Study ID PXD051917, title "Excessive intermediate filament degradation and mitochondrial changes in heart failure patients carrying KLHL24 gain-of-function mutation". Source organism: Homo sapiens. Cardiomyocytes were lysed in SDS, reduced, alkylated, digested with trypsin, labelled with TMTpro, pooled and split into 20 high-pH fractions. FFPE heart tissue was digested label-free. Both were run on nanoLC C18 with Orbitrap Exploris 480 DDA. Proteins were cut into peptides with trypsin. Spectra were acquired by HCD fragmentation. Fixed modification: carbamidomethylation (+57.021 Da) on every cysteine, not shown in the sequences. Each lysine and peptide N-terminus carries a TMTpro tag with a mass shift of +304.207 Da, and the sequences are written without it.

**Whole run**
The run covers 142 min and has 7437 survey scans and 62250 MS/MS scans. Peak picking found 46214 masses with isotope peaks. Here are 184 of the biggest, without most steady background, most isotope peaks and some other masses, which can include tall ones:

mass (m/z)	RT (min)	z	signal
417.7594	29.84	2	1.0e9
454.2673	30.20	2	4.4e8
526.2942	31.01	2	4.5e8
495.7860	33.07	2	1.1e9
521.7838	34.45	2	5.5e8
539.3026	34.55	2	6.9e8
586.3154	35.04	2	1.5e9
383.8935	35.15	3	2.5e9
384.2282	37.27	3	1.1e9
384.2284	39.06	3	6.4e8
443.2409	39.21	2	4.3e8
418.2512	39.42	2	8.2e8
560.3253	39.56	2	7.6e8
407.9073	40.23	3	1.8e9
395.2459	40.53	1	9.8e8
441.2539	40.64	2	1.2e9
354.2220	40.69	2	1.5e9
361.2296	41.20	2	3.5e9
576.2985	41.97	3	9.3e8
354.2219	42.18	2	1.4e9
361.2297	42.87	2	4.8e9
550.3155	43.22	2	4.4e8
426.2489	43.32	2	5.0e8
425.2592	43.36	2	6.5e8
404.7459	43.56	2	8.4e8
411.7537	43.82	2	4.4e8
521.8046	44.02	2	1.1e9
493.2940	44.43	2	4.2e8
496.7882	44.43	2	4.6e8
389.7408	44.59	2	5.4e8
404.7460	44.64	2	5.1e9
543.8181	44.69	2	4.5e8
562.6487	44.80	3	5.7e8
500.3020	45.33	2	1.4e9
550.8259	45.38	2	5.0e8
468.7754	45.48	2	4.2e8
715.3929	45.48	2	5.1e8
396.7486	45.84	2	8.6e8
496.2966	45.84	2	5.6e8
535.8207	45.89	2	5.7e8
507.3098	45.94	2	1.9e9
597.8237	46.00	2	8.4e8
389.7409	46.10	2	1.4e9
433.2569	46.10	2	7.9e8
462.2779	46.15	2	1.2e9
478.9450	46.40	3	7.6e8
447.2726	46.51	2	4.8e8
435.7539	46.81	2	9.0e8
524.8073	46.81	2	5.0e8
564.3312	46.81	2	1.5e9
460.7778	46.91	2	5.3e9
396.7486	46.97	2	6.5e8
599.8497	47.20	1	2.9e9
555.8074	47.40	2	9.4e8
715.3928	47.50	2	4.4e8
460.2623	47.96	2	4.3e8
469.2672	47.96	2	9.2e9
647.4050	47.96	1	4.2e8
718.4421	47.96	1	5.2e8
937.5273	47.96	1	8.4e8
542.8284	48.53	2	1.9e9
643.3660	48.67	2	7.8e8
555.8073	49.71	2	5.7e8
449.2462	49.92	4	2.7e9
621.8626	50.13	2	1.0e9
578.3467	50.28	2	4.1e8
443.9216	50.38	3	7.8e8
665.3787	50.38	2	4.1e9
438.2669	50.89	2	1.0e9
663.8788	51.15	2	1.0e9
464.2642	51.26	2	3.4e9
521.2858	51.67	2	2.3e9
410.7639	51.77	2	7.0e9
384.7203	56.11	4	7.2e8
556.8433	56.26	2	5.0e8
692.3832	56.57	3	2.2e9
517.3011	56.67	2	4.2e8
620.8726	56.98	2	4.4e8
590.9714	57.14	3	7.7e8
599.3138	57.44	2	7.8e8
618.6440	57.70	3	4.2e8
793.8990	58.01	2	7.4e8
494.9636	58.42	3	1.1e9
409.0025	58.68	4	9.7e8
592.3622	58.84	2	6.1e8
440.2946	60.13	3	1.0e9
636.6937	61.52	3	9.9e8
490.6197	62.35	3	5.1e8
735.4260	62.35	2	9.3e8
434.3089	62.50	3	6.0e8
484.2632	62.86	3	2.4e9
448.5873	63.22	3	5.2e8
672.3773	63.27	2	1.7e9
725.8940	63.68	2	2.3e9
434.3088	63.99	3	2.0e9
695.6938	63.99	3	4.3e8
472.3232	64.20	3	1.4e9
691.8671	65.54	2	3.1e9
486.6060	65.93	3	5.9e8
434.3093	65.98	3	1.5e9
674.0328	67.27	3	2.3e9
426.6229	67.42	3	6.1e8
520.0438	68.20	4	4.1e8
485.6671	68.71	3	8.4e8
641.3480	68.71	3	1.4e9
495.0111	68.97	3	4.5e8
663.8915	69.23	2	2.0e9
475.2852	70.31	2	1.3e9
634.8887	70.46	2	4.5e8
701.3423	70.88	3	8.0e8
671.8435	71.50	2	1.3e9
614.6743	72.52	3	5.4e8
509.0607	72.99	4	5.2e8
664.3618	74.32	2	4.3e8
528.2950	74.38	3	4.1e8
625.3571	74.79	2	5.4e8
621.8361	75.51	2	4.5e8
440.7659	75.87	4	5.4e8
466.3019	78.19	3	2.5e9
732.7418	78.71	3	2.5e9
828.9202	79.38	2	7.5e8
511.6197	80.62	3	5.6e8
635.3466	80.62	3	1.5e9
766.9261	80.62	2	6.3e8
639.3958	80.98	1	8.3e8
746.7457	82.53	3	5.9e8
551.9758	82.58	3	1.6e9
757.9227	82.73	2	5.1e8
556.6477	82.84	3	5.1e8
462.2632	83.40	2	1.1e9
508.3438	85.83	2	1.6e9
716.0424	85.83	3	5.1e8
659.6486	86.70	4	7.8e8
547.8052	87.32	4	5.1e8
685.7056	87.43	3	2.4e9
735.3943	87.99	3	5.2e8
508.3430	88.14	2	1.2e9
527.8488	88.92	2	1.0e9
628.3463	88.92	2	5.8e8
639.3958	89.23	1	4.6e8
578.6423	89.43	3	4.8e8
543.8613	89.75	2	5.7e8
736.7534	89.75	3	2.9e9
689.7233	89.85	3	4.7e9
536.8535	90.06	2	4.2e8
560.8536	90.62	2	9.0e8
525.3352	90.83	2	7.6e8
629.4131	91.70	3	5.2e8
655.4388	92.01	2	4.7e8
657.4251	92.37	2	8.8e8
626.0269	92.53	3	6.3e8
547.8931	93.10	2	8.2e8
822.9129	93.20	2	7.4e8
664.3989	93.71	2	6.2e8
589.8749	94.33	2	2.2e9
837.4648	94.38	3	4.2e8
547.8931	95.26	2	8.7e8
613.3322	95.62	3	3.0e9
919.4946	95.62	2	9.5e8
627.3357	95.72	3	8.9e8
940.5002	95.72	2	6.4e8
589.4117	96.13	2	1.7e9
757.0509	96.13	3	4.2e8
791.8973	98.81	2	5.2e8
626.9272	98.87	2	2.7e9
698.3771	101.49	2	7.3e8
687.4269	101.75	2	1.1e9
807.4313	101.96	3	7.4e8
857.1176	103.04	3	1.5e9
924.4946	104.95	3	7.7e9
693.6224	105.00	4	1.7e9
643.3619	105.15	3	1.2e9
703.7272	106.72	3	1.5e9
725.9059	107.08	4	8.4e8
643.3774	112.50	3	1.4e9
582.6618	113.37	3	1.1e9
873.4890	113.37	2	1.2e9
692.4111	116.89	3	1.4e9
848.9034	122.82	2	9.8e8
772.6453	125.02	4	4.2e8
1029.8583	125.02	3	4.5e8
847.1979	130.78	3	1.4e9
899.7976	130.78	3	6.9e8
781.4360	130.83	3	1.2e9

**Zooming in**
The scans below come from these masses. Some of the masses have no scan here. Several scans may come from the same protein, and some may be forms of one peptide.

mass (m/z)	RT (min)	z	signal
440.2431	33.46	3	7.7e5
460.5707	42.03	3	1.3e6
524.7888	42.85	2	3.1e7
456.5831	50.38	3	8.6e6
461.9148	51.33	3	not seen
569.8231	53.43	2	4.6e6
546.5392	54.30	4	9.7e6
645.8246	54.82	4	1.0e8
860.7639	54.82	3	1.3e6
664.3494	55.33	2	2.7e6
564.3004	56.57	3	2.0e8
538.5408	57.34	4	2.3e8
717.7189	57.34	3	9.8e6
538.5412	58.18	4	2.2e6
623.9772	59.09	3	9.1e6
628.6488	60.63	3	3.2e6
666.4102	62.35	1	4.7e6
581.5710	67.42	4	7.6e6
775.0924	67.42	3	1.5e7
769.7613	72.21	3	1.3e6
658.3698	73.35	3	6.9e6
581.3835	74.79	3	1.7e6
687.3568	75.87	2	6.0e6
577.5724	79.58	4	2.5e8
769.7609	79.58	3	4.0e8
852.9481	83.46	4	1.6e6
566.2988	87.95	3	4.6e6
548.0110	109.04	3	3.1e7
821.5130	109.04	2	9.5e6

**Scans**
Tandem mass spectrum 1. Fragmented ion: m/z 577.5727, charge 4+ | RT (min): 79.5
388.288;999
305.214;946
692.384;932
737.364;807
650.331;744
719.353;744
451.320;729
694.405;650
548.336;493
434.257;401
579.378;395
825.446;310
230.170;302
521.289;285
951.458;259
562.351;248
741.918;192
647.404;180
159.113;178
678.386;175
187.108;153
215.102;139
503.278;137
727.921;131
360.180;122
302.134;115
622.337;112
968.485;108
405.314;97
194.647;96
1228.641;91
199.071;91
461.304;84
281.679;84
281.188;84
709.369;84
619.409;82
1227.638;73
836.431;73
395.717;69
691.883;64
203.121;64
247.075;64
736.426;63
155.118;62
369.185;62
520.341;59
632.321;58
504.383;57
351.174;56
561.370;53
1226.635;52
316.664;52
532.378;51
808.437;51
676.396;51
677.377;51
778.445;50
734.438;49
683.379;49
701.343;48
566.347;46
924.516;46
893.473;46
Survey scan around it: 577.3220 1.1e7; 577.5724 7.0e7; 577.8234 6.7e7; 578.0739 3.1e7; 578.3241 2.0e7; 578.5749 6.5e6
Interpretation: ESESVDKVMDQK
Assignment confidence: 0.99
Fragment matches:
159.113	int(SV-28)
187.108	int(SV)
215.102	int(VD)
247.075	int(MD)
281.679	y2-17(2+)
302.134	int(SVD)
305.214	cleaved tag
434.257	b1
451.320	y1
503.278	b2-18
504.383	int(KV-28)
520.341	int(DK-28)
521.289	b2
532.378	int(KV)
548.336	int(DK)
561.370	y2-18
562.351	y2-17
579.378	y2
622.337	a3
632.321	b3-18
647.404	int(VDK)
650.331	b3
676.396	y3-18
677.377	y3-17
683.379	b7-18(2+)
692.384	b7(2+)
694.405	y3
709.369	a4
719.353	b4-18
734.438	int(SVDK)
736.426	y7(2+)
737.364	b4
741.918	b8(2+)
778.445	int(DKVM)
808.437	a5
825.446	y4
836.431	b5
924.516	y5
951.458	b6

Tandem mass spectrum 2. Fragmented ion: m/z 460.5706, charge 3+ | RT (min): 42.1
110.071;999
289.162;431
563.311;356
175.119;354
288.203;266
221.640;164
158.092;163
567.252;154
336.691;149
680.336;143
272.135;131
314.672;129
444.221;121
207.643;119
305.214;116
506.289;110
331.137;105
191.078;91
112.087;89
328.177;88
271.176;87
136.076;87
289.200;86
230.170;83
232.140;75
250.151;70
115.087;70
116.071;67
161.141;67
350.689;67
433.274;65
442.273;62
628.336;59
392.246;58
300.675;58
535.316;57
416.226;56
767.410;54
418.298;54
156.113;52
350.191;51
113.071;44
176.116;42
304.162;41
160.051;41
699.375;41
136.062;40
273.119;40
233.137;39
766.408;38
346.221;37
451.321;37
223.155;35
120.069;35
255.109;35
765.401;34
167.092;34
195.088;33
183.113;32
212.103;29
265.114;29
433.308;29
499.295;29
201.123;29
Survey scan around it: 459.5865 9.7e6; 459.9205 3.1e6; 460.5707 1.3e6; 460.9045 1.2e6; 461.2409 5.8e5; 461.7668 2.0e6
Interpretation: SNGHIYDNR
Assignment confidence: 0.99
Fragment matches:
110.071	Imm-H
112.087	Imm-R-17
136.076	Imm-Y
158.092	y1-17
167.092	int(GH-28)
175.119	y1
195.088	int(GH)
272.135	y2-17
289.162	y2
305.214	cleaved tag
350.689	b4(2+)
392.246	b1
506.289	b2
535.316	a3
563.311	b3
567.252	y4
680.336	y5

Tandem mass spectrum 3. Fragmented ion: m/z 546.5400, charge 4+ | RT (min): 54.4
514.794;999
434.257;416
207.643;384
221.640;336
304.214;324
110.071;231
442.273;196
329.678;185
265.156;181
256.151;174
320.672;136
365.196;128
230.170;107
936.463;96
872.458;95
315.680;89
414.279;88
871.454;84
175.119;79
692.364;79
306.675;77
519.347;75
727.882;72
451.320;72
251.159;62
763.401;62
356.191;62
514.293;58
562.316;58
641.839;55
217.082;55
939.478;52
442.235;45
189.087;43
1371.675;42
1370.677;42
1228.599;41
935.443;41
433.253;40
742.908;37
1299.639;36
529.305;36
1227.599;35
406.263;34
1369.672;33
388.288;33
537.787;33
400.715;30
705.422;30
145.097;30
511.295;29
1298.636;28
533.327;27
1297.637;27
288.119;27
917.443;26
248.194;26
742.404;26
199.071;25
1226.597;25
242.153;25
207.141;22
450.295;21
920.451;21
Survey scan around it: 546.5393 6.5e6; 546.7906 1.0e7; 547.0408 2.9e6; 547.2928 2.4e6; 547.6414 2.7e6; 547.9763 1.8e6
Interpretation: HSEAATAQREEW(+31.99)K
Assignment confidence: 0.80
Fragment matches:
110.071	Imm-H
221.640	b1(2+)
256.151	b2-18(2+)
265.156	b2(2+)
288.119	int(SEA)
320.672	b3-18(2+)
329.678	b3(2+)
356.191	b4-18(2+)
365.196	b4(2+)
400.715	b5(2+)
414.279	a1
442.235	b6-18(2+)
442.273	b1
451.320	y1
511.295	b2-18
529.305	b2
641.839	y7(2+)
692.364	y8(2+)
727.882	y9(2+)
763.401	y10(2+)

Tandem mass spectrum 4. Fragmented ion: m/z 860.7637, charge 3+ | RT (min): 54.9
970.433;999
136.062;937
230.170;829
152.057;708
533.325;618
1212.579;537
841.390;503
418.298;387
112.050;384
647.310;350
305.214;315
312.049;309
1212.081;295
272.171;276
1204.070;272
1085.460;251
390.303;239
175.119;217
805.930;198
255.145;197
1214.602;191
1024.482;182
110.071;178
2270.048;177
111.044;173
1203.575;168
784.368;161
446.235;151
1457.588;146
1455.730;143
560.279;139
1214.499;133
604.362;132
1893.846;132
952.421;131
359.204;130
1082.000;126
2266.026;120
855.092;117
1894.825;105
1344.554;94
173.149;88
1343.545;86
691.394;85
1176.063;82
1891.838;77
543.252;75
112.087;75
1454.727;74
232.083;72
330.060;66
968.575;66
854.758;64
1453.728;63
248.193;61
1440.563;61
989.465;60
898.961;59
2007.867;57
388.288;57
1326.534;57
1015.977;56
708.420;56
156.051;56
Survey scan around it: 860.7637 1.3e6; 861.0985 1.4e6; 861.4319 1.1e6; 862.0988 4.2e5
Interpretation: IDASKNEEDEGHSNSSPR
Assignment confidence: 0.99
Fragment matches:
110.071	Imm-H
112.087	Imm-R-17
175.119	y1
255.145	y2-17
272.171	y2
305.214	cleaved tag
359.204	y3
390.303	a1
418.298	b1
446.235	y4
533.325	b2
543.252	y5-17
560.279	y5
604.362	b3
647.310	y6
691.394	b4
784.368	y7
805.930	b9(2+)
841.390	y8
854.758	p-18(3+)
855.092	p-17(3+)
898.961	b11(2+)
952.421	y9-18
970.433	y9
1015.977	y16-17(2+)
1024.482	y16(2+)
1082.000	y17(2+)
1085.460	y10
1203.575	b17(2+)
1204.070	b17(2+)+i
1214.499	y11
1343.545	y12
1344.554	y12+i
1440.563	y13-17
1457.588	y13

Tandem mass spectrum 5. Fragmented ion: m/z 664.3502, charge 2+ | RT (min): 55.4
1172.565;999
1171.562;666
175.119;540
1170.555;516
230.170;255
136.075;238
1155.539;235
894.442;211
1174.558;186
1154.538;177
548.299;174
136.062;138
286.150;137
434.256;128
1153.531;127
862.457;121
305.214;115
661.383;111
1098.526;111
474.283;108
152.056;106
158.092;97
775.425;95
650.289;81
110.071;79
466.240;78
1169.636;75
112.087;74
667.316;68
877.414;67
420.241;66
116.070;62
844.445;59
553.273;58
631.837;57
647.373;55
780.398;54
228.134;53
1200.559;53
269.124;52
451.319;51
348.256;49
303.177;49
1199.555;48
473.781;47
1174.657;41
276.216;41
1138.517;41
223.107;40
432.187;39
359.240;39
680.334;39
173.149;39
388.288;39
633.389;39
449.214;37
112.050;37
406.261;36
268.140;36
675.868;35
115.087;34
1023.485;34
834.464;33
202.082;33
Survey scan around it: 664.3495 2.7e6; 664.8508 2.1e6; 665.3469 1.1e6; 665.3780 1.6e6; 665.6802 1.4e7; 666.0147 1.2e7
Interpretation: ENLNSYQR
Assignment confidence: 0.99
Fragment matches:
112.087	Imm-R-17
136.075	Imm-Y
158.092	y1-17
175.119	y1
286.150	y2-17
303.177	y2
305.214	cleaved tag
406.261	a1
434.256	b1
449.214	y3-17
466.240	y3
548.299	b2
553.273	y4
633.389	a3
650.289	y5-17
661.383	b3
667.316	y5
775.425	b4
780.398	y6
834.464	a5
844.445	b5-18
862.457	b5
877.414	y7-17
894.442	y7

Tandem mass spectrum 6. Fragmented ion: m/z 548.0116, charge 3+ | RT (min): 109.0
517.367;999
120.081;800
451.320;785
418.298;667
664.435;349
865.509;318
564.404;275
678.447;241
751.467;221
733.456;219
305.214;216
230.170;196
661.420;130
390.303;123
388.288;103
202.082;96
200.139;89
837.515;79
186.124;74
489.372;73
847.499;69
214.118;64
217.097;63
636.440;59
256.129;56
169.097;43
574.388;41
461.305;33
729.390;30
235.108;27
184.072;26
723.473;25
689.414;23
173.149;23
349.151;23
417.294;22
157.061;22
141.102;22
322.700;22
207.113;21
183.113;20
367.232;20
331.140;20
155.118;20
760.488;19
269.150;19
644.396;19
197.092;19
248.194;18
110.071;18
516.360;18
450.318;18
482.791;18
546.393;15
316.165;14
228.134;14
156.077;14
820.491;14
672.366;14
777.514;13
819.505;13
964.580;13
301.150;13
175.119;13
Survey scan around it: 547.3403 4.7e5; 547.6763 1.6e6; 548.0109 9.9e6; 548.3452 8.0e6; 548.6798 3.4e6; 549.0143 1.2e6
Interpretation: LVFSNVNLK
Assignment confidence: 0.99
Fragment matches:
120.081	Imm-F
184.072	int(SN-18)
186.124	int(NV-28)
200.139	int(NL-28)
202.082	int(SN)
207.113	int(FS-28)
214.118	int(NV)
217.097	int(FS-18)
228.134	int(NL)
235.108	int(FS)
301.150	int(SNV)
305.214	cleaved tag
331.140	int(FSN-18)
349.151	int(FSN)
390.303	a1
418.298	b1
451.320	y1
489.372	a2
517.367	b2
546.393	y2-18
564.404	y2
636.440	a3
661.420	y3-17
664.435	b3
678.447	y3
723.473	a4
733.456	b4-18
751.467	b4
760.488	y4-17
777.514	y4
837.515	a5
847.499	b5-18
865.509	b5
964.580	b6

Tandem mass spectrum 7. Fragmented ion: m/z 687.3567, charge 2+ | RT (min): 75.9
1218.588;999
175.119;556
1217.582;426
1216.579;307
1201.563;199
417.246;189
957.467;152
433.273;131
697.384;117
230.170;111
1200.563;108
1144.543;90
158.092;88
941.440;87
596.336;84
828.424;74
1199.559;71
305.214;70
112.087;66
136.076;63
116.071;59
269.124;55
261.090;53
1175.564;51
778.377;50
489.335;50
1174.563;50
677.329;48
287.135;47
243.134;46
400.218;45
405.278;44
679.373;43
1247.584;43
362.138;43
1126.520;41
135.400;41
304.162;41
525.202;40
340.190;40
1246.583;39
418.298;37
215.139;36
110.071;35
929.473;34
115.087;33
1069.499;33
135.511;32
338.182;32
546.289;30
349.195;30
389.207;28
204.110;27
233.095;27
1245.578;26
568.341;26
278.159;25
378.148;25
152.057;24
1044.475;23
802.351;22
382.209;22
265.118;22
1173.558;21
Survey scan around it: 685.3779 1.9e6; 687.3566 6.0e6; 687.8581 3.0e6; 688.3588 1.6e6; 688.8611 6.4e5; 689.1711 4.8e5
Interpretation: QYTMELER
Assignment confidence: 0.99
Fragment matches:
112.087	Imm-R-17
136.076	Imm-Y
158.092	y1-17
175.119	y1
287.135	y2-17
304.162	y2
305.214	cleaved tag
362.138	int(TME)
400.218	y3-17
405.278	a1
417.246	y3
433.273	b1
525.202	int(YTME)
546.289	y4
568.341	a2
596.336	b2
677.329	y5
679.373	b3-18
697.384	b3
778.377	y6
828.424	b4
929.473	a5
941.440	y7
957.467	b5

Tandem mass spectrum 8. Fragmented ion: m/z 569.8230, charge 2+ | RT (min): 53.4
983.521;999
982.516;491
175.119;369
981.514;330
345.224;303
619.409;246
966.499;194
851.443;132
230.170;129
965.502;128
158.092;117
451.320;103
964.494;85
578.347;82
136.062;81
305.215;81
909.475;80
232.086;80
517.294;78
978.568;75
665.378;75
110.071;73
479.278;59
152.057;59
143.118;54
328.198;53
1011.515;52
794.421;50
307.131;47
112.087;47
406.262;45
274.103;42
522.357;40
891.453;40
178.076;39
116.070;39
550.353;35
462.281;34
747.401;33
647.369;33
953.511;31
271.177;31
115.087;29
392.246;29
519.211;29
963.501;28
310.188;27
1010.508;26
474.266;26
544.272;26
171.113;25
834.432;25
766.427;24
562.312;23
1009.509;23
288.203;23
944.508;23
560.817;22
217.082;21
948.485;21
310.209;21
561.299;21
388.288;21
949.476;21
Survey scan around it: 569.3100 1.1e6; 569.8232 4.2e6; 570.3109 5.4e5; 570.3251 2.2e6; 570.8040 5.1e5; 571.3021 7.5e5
Interpretation: SSVSEGIR
Assignment confidence: 0.99
Fragment matches:
112.087	Imm-R-17
158.092	y1-17
175.119	y1
271.177	y2-17
274.103	int(SEG)
288.203	y2
305.215	cleaved tag
328.198	y3-17
345.224	y3
392.246	b1
474.266	y4
479.278	b2
544.272	y5-17
550.353	a3
560.817	p-18(2+)
561.299	y5
578.347	b3
647.369	b4-18
665.378	b4
747.401	y7
766.427	a5
794.421	b5
851.443	b6

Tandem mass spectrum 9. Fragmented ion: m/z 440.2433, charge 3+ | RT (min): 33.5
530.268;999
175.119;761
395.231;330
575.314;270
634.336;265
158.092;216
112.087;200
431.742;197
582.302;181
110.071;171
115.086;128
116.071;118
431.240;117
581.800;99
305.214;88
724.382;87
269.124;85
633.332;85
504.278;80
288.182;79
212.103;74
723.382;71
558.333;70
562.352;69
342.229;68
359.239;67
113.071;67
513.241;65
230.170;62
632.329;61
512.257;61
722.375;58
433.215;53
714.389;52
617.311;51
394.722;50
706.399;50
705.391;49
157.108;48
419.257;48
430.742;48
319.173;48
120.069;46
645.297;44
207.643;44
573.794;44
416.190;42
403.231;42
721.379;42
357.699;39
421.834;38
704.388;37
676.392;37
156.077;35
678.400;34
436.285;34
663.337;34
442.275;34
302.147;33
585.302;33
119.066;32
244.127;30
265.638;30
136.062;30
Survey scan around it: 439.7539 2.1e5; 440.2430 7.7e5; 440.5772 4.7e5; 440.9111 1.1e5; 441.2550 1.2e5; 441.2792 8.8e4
Interpretation: NRVDPNGSR
Assignment confidence: 0.99
Fragment matches:
112.087	Imm-R-17
157.108	y1-18
158.092	y1-17
175.119	y1
212.103	int(PN)
265.638	y5(2+)
269.124	int(PNG)
288.182	b2(2+)
302.147	y3-17
305.214	cleaved tag
319.173	y3
395.231	b4(2+)
416.190	y4-17
419.257	b1
433.215	y4
512.257	y5-18
513.241	y5-17
530.268	y5
558.333	b2-17
645.297	y6

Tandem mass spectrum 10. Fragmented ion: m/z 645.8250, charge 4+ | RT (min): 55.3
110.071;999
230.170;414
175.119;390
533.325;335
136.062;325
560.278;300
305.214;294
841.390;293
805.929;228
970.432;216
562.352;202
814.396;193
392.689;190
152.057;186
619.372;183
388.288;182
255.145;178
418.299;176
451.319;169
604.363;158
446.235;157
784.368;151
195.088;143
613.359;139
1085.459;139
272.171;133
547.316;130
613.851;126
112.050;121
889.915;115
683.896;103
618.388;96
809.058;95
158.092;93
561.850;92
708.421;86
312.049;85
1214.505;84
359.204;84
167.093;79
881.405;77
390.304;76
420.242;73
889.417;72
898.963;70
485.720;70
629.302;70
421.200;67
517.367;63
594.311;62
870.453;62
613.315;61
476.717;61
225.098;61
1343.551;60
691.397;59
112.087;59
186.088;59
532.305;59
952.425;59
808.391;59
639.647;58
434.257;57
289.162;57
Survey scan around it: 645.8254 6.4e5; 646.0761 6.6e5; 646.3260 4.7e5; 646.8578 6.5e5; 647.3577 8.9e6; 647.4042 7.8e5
The same neutral mass as scan 4, in a different charge state and at about the same time. Shared peaks include scan 4's y4, y5, y7, y8, y9, y10, y11 and y12.
Interpretation: IDASKNEEDEGHSNSSPR
Assignment confidence: 0.99
Fragment matches:
110.071	Imm-H
112.087	Imm-R-17
158.092	y1-17
167.093	int(GH-28)
175.119	y1
195.088	int(GH)
225.098	int(HS)
255.145	y2-17
272.171	y2
305.214	cleaved tag
359.204	y3
390.304	a1
392.689	y7(2+)
418.299	b1
421.200	y8(2+)
446.235	y4
476.717	y9-18(2+)
485.720	y9(2+)
533.325	b2
560.278	y5
562.352	b5(2+)
604.363	b3
619.372	b6(2+)
629.302	y6-18
683.896	b7(2+)
691.397	b4
784.368	y7
805.929	b9(2+)
841.390	y8
870.453	b10(2+)
898.963	b11(2+)
952.425	y9-18
970.432	y9
1085.459	y10
1214.505	y11
1343.551	y12

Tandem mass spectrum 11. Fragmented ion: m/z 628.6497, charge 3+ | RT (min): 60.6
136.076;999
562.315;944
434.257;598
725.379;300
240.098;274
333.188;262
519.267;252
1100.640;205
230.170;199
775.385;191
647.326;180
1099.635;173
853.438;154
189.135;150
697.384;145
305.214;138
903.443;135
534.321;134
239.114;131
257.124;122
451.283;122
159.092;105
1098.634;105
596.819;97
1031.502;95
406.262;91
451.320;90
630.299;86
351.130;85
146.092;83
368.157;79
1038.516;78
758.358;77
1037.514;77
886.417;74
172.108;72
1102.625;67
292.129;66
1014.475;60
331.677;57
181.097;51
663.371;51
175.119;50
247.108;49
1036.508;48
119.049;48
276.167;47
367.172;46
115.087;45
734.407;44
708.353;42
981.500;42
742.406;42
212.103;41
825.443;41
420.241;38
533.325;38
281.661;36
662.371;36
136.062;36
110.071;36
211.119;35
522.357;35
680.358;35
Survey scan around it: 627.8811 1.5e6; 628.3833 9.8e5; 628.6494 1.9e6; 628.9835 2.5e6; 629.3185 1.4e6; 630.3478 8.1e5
Interpretation: EQYQQQQQWGSR(+14.02)
Assignment confidence: 0.90
Fragment matches:
136.076	Imm-Y
159.092	Imm-W
172.108	y1-17
189.135	y1
257.124	int(QQ)
276.167	y2
292.129	int(QY)
305.214	cleaved tag
333.188	y3
406.262	a1
434.257	b1
519.267	y4
534.321	a2
562.315	b2
630.299	y5-17
647.326	y5
697.384	a3
708.353	b3-17
725.379	b3
758.358	y6-17
775.385	y6
825.443	a4
853.438	b4
886.417	y7-17
903.443	y7
981.500	b5
1014.475	y8-17
1031.502	y8

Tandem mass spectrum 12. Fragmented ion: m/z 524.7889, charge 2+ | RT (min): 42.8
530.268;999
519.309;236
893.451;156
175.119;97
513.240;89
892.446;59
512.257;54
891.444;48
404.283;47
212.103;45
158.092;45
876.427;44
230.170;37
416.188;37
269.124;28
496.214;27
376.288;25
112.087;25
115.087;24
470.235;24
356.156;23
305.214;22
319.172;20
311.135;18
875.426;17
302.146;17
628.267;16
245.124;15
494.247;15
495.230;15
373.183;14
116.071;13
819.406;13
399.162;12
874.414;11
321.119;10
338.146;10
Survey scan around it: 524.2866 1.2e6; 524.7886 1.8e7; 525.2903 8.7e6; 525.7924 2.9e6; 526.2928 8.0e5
Compared with scan 9, this peptide measures about 270.14 Da lighter. The peaks in common include scan 9's y1, y3 and y5.
Interpretation: VDPNGSR
Assignment confidence: 0.95
Fragment matches:
112.087	Imm-R-17
158.092	y1-17
175.119	y1
212.103	int(PN)
245.124	y2-17
269.124	int(PNG)
302.146	y3-17
305.214	cleaved tag
319.172	y3
356.156	int(PNGS)
376.288	a1
404.283	b1
416.188	y4-17
512.257	y5-18
513.240	y5-17
519.309	b2
530.268	y5
628.267	y6-17

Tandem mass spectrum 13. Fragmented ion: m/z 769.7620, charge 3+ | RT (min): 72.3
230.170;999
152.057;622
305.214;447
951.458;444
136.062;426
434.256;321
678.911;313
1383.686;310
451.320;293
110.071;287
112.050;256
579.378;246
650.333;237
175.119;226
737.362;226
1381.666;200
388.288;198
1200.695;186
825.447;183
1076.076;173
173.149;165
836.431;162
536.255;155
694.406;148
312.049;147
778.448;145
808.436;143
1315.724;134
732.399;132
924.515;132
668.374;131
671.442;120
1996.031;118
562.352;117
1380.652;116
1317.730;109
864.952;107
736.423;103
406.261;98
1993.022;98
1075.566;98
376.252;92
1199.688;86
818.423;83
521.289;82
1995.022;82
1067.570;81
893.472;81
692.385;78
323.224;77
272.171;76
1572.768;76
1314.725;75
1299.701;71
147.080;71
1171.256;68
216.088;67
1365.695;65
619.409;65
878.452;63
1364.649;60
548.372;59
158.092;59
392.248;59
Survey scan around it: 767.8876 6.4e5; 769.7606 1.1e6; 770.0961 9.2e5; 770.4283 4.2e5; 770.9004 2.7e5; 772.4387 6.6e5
The same neutral mass as scan 1, at another charge, but 7 min earlier. Recurring here: that scan's b6, b7(2+), y1, y2, y3, y4, y5 and y7(2+).
Interpretation: ESESVDKVMDQK
Assignment confidence: 0.99
Fragment matches:
305.214	cleaved tag
406.261	a1
434.256	b1
451.320	y1
521.289	b2
562.352	y2-17
579.378	y2
650.333	b3
678.911	y6(2+)
692.385	b7(2+)
694.406	y3
736.423	y7(2+)
737.362	b4
778.448	int(DKVM)
808.436	a5
818.423	b5-18
825.447	y4
836.431	b5
864.952	b10(2+)
924.515	y5
951.458	b6

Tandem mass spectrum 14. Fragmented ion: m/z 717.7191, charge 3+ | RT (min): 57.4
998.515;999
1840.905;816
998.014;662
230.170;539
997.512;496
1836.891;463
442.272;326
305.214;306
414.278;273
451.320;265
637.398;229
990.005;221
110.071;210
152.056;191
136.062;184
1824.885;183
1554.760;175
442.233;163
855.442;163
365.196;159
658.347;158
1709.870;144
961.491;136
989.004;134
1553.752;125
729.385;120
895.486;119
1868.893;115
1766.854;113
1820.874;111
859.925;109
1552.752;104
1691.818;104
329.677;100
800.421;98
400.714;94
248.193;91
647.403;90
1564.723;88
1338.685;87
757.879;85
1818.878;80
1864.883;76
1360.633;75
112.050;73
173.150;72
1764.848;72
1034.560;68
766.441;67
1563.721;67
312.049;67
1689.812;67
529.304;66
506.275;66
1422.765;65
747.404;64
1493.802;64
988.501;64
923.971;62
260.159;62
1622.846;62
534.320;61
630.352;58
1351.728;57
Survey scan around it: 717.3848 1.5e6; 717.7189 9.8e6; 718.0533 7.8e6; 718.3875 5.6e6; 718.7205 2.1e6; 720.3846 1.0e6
Interpretation: HSEAATAQREEWK
Assignment confidence: 0.99
Fragment matches:
110.071	Imm-H
305.214	cleaved tag
329.677	b3(2+)
365.196	b4(2+)
400.714	b5(2+)
414.278	a1
442.233	b6-18(2+)
442.272	b1
451.320	y1
529.304	b2
630.352	a3
637.398	y2
658.347	b3
729.385	b4
747.404	y10(2+)
757.879	b11(2+)
766.441	y3
800.421	b5
855.442	y12(2+)
895.486	y4
1034.560	y5-17
1351.728	y8
1422.765	y9
1493.802	y10
1622.846	y11
1709.870	y12

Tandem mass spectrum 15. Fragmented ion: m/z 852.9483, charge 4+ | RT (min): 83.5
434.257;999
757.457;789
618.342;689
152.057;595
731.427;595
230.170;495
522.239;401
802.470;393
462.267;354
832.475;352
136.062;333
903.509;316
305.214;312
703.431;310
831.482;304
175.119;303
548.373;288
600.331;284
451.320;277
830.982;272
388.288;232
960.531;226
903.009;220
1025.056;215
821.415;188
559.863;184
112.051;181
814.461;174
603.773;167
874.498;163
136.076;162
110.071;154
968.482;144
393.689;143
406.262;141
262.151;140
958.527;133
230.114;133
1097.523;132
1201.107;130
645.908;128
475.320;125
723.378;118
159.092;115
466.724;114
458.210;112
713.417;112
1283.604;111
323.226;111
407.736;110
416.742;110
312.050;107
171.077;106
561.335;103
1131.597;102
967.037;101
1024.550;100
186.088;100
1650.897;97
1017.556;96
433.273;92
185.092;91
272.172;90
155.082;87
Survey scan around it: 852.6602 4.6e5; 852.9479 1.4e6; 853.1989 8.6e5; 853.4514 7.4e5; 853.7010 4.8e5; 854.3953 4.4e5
Interpretation: EPSITQGNTEDQGSGPSETKPVVSISR
Assignment confidence: 0.99
Fragment matches:
155.082	int(GP)
175.119	y1
185.092	int(PS)
186.088	int(QG)
230.114	int(TQ)
262.151	y2
305.214	cleaved tag
406.262	a1
434.257	b1
462.267	y4
561.335	y5
600.331	b3-18
618.342	b3
645.908	y9(2+)
703.431	a4
713.417	b4-18
731.427	b4
757.457	y7
802.470	y12(2+)
814.461	b5-18
830.982	y13(2+)
831.482	y13(2+)+i
832.475	b5
874.498	y14(2+)
903.009	y15(2+)
903.509	y15(2+)+i
958.527	y16-17(2+)
960.531	b6
967.037	y16(2+)
1017.556	b7
1024.550	y17(2+)
1025.056	y17(2+)+i
1131.597	b8

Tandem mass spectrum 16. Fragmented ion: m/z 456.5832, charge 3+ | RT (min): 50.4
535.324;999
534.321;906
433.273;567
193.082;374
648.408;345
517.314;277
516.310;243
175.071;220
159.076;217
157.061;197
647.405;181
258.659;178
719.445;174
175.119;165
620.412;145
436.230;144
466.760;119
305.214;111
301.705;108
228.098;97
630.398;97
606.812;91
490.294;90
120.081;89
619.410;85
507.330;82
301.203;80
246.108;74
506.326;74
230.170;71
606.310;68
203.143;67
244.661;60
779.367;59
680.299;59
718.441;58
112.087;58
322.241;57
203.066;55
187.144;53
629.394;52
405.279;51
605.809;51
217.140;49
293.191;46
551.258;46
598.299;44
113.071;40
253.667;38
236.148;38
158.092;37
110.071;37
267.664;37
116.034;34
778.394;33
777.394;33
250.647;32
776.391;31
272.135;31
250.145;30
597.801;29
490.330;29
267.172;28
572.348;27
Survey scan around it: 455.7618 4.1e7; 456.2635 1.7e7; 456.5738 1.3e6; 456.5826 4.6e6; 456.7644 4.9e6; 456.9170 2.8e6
Interpretation: QRVEDFNR
Assignment confidence: 0.99
Fragment matches:
112.087	Imm-R-17
120.081	Imm-F
158.092	y1-17
175.119	y1
272.135	y2-17
305.214	cleaved tag
405.279	a1
433.273	b1
436.230	y3
466.760	b5(2+)
551.258	y4
572.348	b2-17
680.299	y5
779.367	y6

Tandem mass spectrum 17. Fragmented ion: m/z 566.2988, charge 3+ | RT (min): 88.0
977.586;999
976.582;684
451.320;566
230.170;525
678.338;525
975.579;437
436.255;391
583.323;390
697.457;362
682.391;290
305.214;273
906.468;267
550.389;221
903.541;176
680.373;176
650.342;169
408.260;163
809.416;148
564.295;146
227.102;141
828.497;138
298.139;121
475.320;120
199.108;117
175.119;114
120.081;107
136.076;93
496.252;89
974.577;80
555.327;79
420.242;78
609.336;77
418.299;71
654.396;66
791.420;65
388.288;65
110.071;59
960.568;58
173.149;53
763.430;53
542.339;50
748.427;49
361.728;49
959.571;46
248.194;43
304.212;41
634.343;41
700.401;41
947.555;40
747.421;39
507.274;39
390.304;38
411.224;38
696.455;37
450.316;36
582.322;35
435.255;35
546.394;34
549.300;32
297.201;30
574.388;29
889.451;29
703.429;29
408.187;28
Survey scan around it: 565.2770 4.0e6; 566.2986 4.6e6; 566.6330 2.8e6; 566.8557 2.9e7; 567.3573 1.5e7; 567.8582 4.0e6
Interpretation: DSGNIPEAIASYR
Assignment confidence: 0.99
Fragment matches:
136.076	Imm-Y
175.119	y1
305.214	cleaved tag
408.187	y3-17
420.242	b1
496.252	y4
507.274	b2
564.295	b3
609.336	y5
650.342	a4
678.338	b4
680.373	y6
763.430	a5
791.420	b5
809.416	y7
906.468	y8

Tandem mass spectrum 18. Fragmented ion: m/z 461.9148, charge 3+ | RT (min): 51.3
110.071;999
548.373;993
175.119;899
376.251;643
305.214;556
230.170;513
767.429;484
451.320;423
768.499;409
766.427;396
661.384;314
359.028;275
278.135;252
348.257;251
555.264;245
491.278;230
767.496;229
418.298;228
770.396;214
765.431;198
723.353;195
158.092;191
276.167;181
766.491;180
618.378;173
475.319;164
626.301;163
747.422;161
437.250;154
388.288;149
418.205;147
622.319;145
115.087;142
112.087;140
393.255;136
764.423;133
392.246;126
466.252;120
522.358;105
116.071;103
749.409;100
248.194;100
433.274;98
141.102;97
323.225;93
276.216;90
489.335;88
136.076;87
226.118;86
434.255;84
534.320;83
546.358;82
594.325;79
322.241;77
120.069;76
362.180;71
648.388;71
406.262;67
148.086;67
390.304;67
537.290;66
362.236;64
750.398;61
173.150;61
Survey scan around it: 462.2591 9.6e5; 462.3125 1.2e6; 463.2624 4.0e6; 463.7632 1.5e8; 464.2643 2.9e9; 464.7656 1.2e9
Interpretation: LGADPAHQDR
Assignment confidence: 0.99
Fragment matches:
110.071	Imm-H
112.087	Imm-R-17
158.092	y1-17
175.119	y1
278.135	y4(2+)
305.214	cleaved tag
362.180	y6(2+)
390.304	a1
418.205	y3
418.298	b1
475.319	b2
546.358	b3
555.264	y4
626.301	y5
661.384	b4
723.353	y6

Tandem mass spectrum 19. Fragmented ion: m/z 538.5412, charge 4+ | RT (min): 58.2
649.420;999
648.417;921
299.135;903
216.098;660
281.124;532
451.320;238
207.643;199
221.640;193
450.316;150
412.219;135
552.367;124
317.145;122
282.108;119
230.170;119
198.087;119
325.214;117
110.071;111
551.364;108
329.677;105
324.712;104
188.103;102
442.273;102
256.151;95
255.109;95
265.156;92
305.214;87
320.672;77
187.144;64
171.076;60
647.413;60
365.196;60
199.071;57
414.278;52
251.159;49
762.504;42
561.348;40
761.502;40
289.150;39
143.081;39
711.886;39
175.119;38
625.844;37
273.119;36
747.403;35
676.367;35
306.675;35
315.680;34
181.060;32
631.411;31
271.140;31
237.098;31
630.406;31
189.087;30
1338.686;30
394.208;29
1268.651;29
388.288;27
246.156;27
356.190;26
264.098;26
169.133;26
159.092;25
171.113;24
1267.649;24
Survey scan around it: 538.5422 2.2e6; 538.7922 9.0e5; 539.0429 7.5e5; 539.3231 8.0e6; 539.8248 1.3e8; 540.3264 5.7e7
The same neutral mass as scan 14, at another charge. Recurring here: that scan's b1, b3(2+), b4(2+), y1 and y10(2+).
Interpretation: HSEAATAQREEWK
Assignment confidence: 0.99
Fragment matches:
110.071	Imm-H
159.092	Imm-W
221.640	b1(2+)
256.151	b2-18(2+)
265.156	b2(2+)
305.214	cleaved tag
320.672	b3-18(2+)
329.677	b3(2+)
356.190	b4-18(2+)
365.196	b4(2+)
414.278	a1
442.273	b1
451.320	y1
625.844	y7(2+)
676.367	y8(2+)
711.886	y9(2+)
747.403	y10(2+)

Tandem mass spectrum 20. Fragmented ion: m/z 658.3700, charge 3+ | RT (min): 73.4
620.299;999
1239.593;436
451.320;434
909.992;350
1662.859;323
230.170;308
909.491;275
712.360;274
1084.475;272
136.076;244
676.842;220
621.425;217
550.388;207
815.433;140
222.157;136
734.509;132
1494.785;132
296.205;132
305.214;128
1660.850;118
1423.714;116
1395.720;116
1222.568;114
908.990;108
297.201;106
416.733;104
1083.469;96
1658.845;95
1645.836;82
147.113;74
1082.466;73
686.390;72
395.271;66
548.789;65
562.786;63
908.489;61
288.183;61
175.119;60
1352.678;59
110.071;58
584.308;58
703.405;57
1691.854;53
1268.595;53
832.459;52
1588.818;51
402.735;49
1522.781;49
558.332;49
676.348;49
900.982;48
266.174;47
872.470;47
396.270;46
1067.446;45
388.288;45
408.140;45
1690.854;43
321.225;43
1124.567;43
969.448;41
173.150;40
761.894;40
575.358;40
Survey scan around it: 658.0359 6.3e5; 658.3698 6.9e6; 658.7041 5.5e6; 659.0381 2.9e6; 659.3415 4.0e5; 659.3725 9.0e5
Interpretation: NRQEYEDIAVK
Assignment confidence: 0.99
Fragment matches:
136.076	Imm-Y
288.183	b2(2+)
305.214	cleaved tag
408.140	int(YED)
416.733	b4(2+)
451.320	y1
550.388	y2
558.332	b2-17
562.786	b6(2+)
575.358	b2
620.299	b7(2+)
621.425	y3
676.842	b8(2+)
686.390	b3-17
712.360	b9(2+)
734.509	y4
761.894	b10(2+)
815.433	b4-17
832.459	b4
1124.567	b6
1222.568	b7-17
1239.593	b7
1352.678	b8
1395.720	a9
1423.714	b9
1494.785	a10
1522.781	b10

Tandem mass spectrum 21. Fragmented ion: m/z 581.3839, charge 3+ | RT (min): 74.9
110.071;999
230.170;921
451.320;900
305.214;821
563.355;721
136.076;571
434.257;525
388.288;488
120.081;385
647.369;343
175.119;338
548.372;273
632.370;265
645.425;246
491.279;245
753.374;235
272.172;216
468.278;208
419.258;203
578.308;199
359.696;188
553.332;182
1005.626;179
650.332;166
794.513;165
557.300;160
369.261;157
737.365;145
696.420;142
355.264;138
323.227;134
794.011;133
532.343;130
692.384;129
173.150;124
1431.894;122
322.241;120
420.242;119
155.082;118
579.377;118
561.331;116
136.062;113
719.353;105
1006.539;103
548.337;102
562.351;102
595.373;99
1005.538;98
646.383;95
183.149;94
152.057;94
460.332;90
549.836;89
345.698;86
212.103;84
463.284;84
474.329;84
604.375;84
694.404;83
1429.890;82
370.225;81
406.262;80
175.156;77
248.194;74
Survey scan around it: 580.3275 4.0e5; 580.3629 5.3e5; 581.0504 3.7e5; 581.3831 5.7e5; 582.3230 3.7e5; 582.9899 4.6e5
Interpretation: KPLVTGSK
Assignment confidence: 0.90
Fragment matches:
305.214	cleaved tag
369.261	b1(2+)
451.320	y1
474.329	b3(2+)
595.373	y3
696.420	y4
1005.626	y7

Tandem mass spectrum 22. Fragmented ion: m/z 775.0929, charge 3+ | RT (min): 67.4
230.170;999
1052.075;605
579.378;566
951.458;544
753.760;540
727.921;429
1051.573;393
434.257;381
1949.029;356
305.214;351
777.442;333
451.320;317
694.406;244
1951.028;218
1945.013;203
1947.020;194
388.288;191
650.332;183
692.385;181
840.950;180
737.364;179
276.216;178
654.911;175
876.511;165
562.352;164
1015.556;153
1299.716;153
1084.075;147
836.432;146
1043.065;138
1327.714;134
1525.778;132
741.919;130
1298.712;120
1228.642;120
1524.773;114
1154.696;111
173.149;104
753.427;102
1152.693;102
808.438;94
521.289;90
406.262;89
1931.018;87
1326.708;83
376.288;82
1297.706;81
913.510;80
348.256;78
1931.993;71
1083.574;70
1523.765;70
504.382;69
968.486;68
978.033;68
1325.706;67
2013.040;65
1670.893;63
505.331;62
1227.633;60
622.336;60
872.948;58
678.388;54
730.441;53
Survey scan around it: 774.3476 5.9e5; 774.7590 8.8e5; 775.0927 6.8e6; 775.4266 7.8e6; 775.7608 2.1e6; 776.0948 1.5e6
Against scan 13, this peptide measures about 15.99 Da heavier. Shared peaks include that scan's b3, b4, b5, b6, b7(2+), y1, y2 and y3. Shifted by that mass, divided by the ion's charge: scan 13's b10(2+) to 872.948.
Interpretation: ESESVDKVM(+15.99)DQK
Assignment confidence: 0.99
Fragment matches:
305.214	cleaved tag
406.262	a1
434.257	b1
451.320	y1
521.289	b2
562.352	y2-17
579.378	y2
622.336	a3
650.332	b3
692.385	b7(2+)
694.406	y3
737.364	b4
741.919	b8(2+)
753.760	p-64(3+)
777.442	y4-64
808.438	a5
836.432	b5
872.948	b10(2+)
876.511	y5-64
951.458	b6

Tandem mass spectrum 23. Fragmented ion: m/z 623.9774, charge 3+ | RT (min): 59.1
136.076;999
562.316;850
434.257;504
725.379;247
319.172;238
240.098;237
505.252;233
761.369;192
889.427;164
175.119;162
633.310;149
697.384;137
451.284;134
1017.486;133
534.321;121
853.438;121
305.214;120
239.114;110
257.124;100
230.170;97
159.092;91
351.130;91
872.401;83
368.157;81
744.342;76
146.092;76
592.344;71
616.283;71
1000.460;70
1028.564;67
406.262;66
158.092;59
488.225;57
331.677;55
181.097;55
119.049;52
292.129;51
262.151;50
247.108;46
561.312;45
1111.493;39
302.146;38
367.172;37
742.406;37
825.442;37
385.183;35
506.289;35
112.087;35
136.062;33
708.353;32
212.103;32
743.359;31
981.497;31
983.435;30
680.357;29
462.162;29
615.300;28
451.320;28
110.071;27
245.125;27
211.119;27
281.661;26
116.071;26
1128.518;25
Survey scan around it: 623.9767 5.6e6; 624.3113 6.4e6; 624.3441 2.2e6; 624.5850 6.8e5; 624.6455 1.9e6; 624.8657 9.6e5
Against scan 11, the neutral mass is about 14.02 Da lighter. Recurring here: that scan's b1, b2, b3, b4 and b5. Shifted by that mass: that scan's y1 to 175.119, y2 to 262.151, y3 to 319.172, y4 to 505.252, y5 to 633.310.
Interpretation: EQYQQQQQWGSR
Assignment confidence: 0.99
Fragment matches:
112.087	Imm-R-17
136.076	Imm-Y
158.092	y1-17
159.092	Imm-W
175.119	y1
245.125	y2-17
257.124	int(QQ)
262.151	y2
292.129	int(QY)
302.146	y3-17
305.214	cleaved tag
319.172	y3
385.183	int(QQQ)
406.262	a1
434.257	b1
488.225	y4-17
505.252	y4
534.321	a2
562.316	b2
615.300	y5-18
616.283	y5-17
633.310	y5
697.384	a3
708.353	b3-17
725.379	b3
743.359	y6-18
744.342	y6-17
761.369	y6
825.442	a4
853.438	b4
872.401	y7-17
889.427	y7
981.497	b5
1000.460	y8-17
1017.486	y8
1128.518	y9-17

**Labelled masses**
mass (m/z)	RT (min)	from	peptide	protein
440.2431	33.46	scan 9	NRVDPNGSR	DDB1
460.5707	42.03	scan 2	SNGHIYDNR	OGT
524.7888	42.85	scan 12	VDPNGSR	DDB1
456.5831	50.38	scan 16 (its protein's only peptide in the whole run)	QRVEDFNR	FAM32A (rests on one peptide)
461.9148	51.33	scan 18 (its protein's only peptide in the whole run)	LGADPAHQDR	NFKBIL1 (rests on one peptide)
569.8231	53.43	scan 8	SSVSEGIR	COG2
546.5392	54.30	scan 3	HSEAATAQREEW(+31.99)K (uncertain)	HNRNPD, if the peptide is right
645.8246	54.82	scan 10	IDASKNEEDEGHSNSSPR	HNRNPD
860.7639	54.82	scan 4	IDASKNEEDEGHSNSSPR	HNRNPD
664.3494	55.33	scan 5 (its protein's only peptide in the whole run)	ENLNSYQR	CWC22 (rests on one peptide)
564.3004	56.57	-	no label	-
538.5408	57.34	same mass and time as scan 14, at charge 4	HSEAATAQREEWK	HNRNPD
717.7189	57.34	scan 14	HSEAATAQREEWK	HNRNPD
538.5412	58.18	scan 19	HSEAATAQREEWK	HNRNPD
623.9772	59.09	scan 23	EQYQQQQQWGSR	HNRNPD
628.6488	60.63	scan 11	EQYQQQQQWGSR(+14.02)	HNRNPD
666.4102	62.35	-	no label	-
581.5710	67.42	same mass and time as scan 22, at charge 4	ESESVDKVM(+15.99)DQK	HNRNPD
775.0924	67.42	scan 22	ESESVDKVM(+15.99)DQK	HNRNPD
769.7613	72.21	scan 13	ESESVDKVMDQK	HNRNPD
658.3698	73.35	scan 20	NRQEYEDIAVK	OGT
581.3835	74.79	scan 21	KPLVTGSK	COG2
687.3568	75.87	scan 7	QYTMELER	OGT
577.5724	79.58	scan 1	ESESVDKVMDQK	HNRNPD
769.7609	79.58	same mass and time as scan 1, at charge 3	ESESVDKVMDQK	HNRNPD
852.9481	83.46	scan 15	EPSITQGNTEDQGSGPSETKPVVSISR	COG2
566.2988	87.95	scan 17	DSGNIPEAIASYR	OGT
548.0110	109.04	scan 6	LVFSNVNLK	DDB1
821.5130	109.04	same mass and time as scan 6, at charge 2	LVFSNVNLK	DDB1

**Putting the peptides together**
- Scans 1, 4, 10, 11, 13, 14, 19, 22 and 23: 4 peptides of Heterogeneous nuclear ribonucleoprotein D0 (HNRNPD, Q14103). These scans cover residues 68-98, 147-158 and 261-272 of its 355 residues. Scan 3 may belong here too.
- Scans 2, 7, 17 and 20: 4 peptides of UDP-N-acetylglucosamine--peptide N-acetylglucosaminyltransferase 110 kDa subunit (OGT, O15294). These scans cover residues 441-453, 725-733, 972-982 and 1011-1018 of its 1046 residues.
- Scans 6, 9 and 12: 3 peptides of DNA damage-binding protein 1 (DDB1, Q16531). These scans cover residues 262-270 and 666-674 of its 1140 residues.
- Scans 8, 15 and 21: 3 peptides of Conserved oligomeric Golgi complex subunit 2 (COG2, Q14746). These scans cover residues 104-111 and 476-510 of its 738 residues.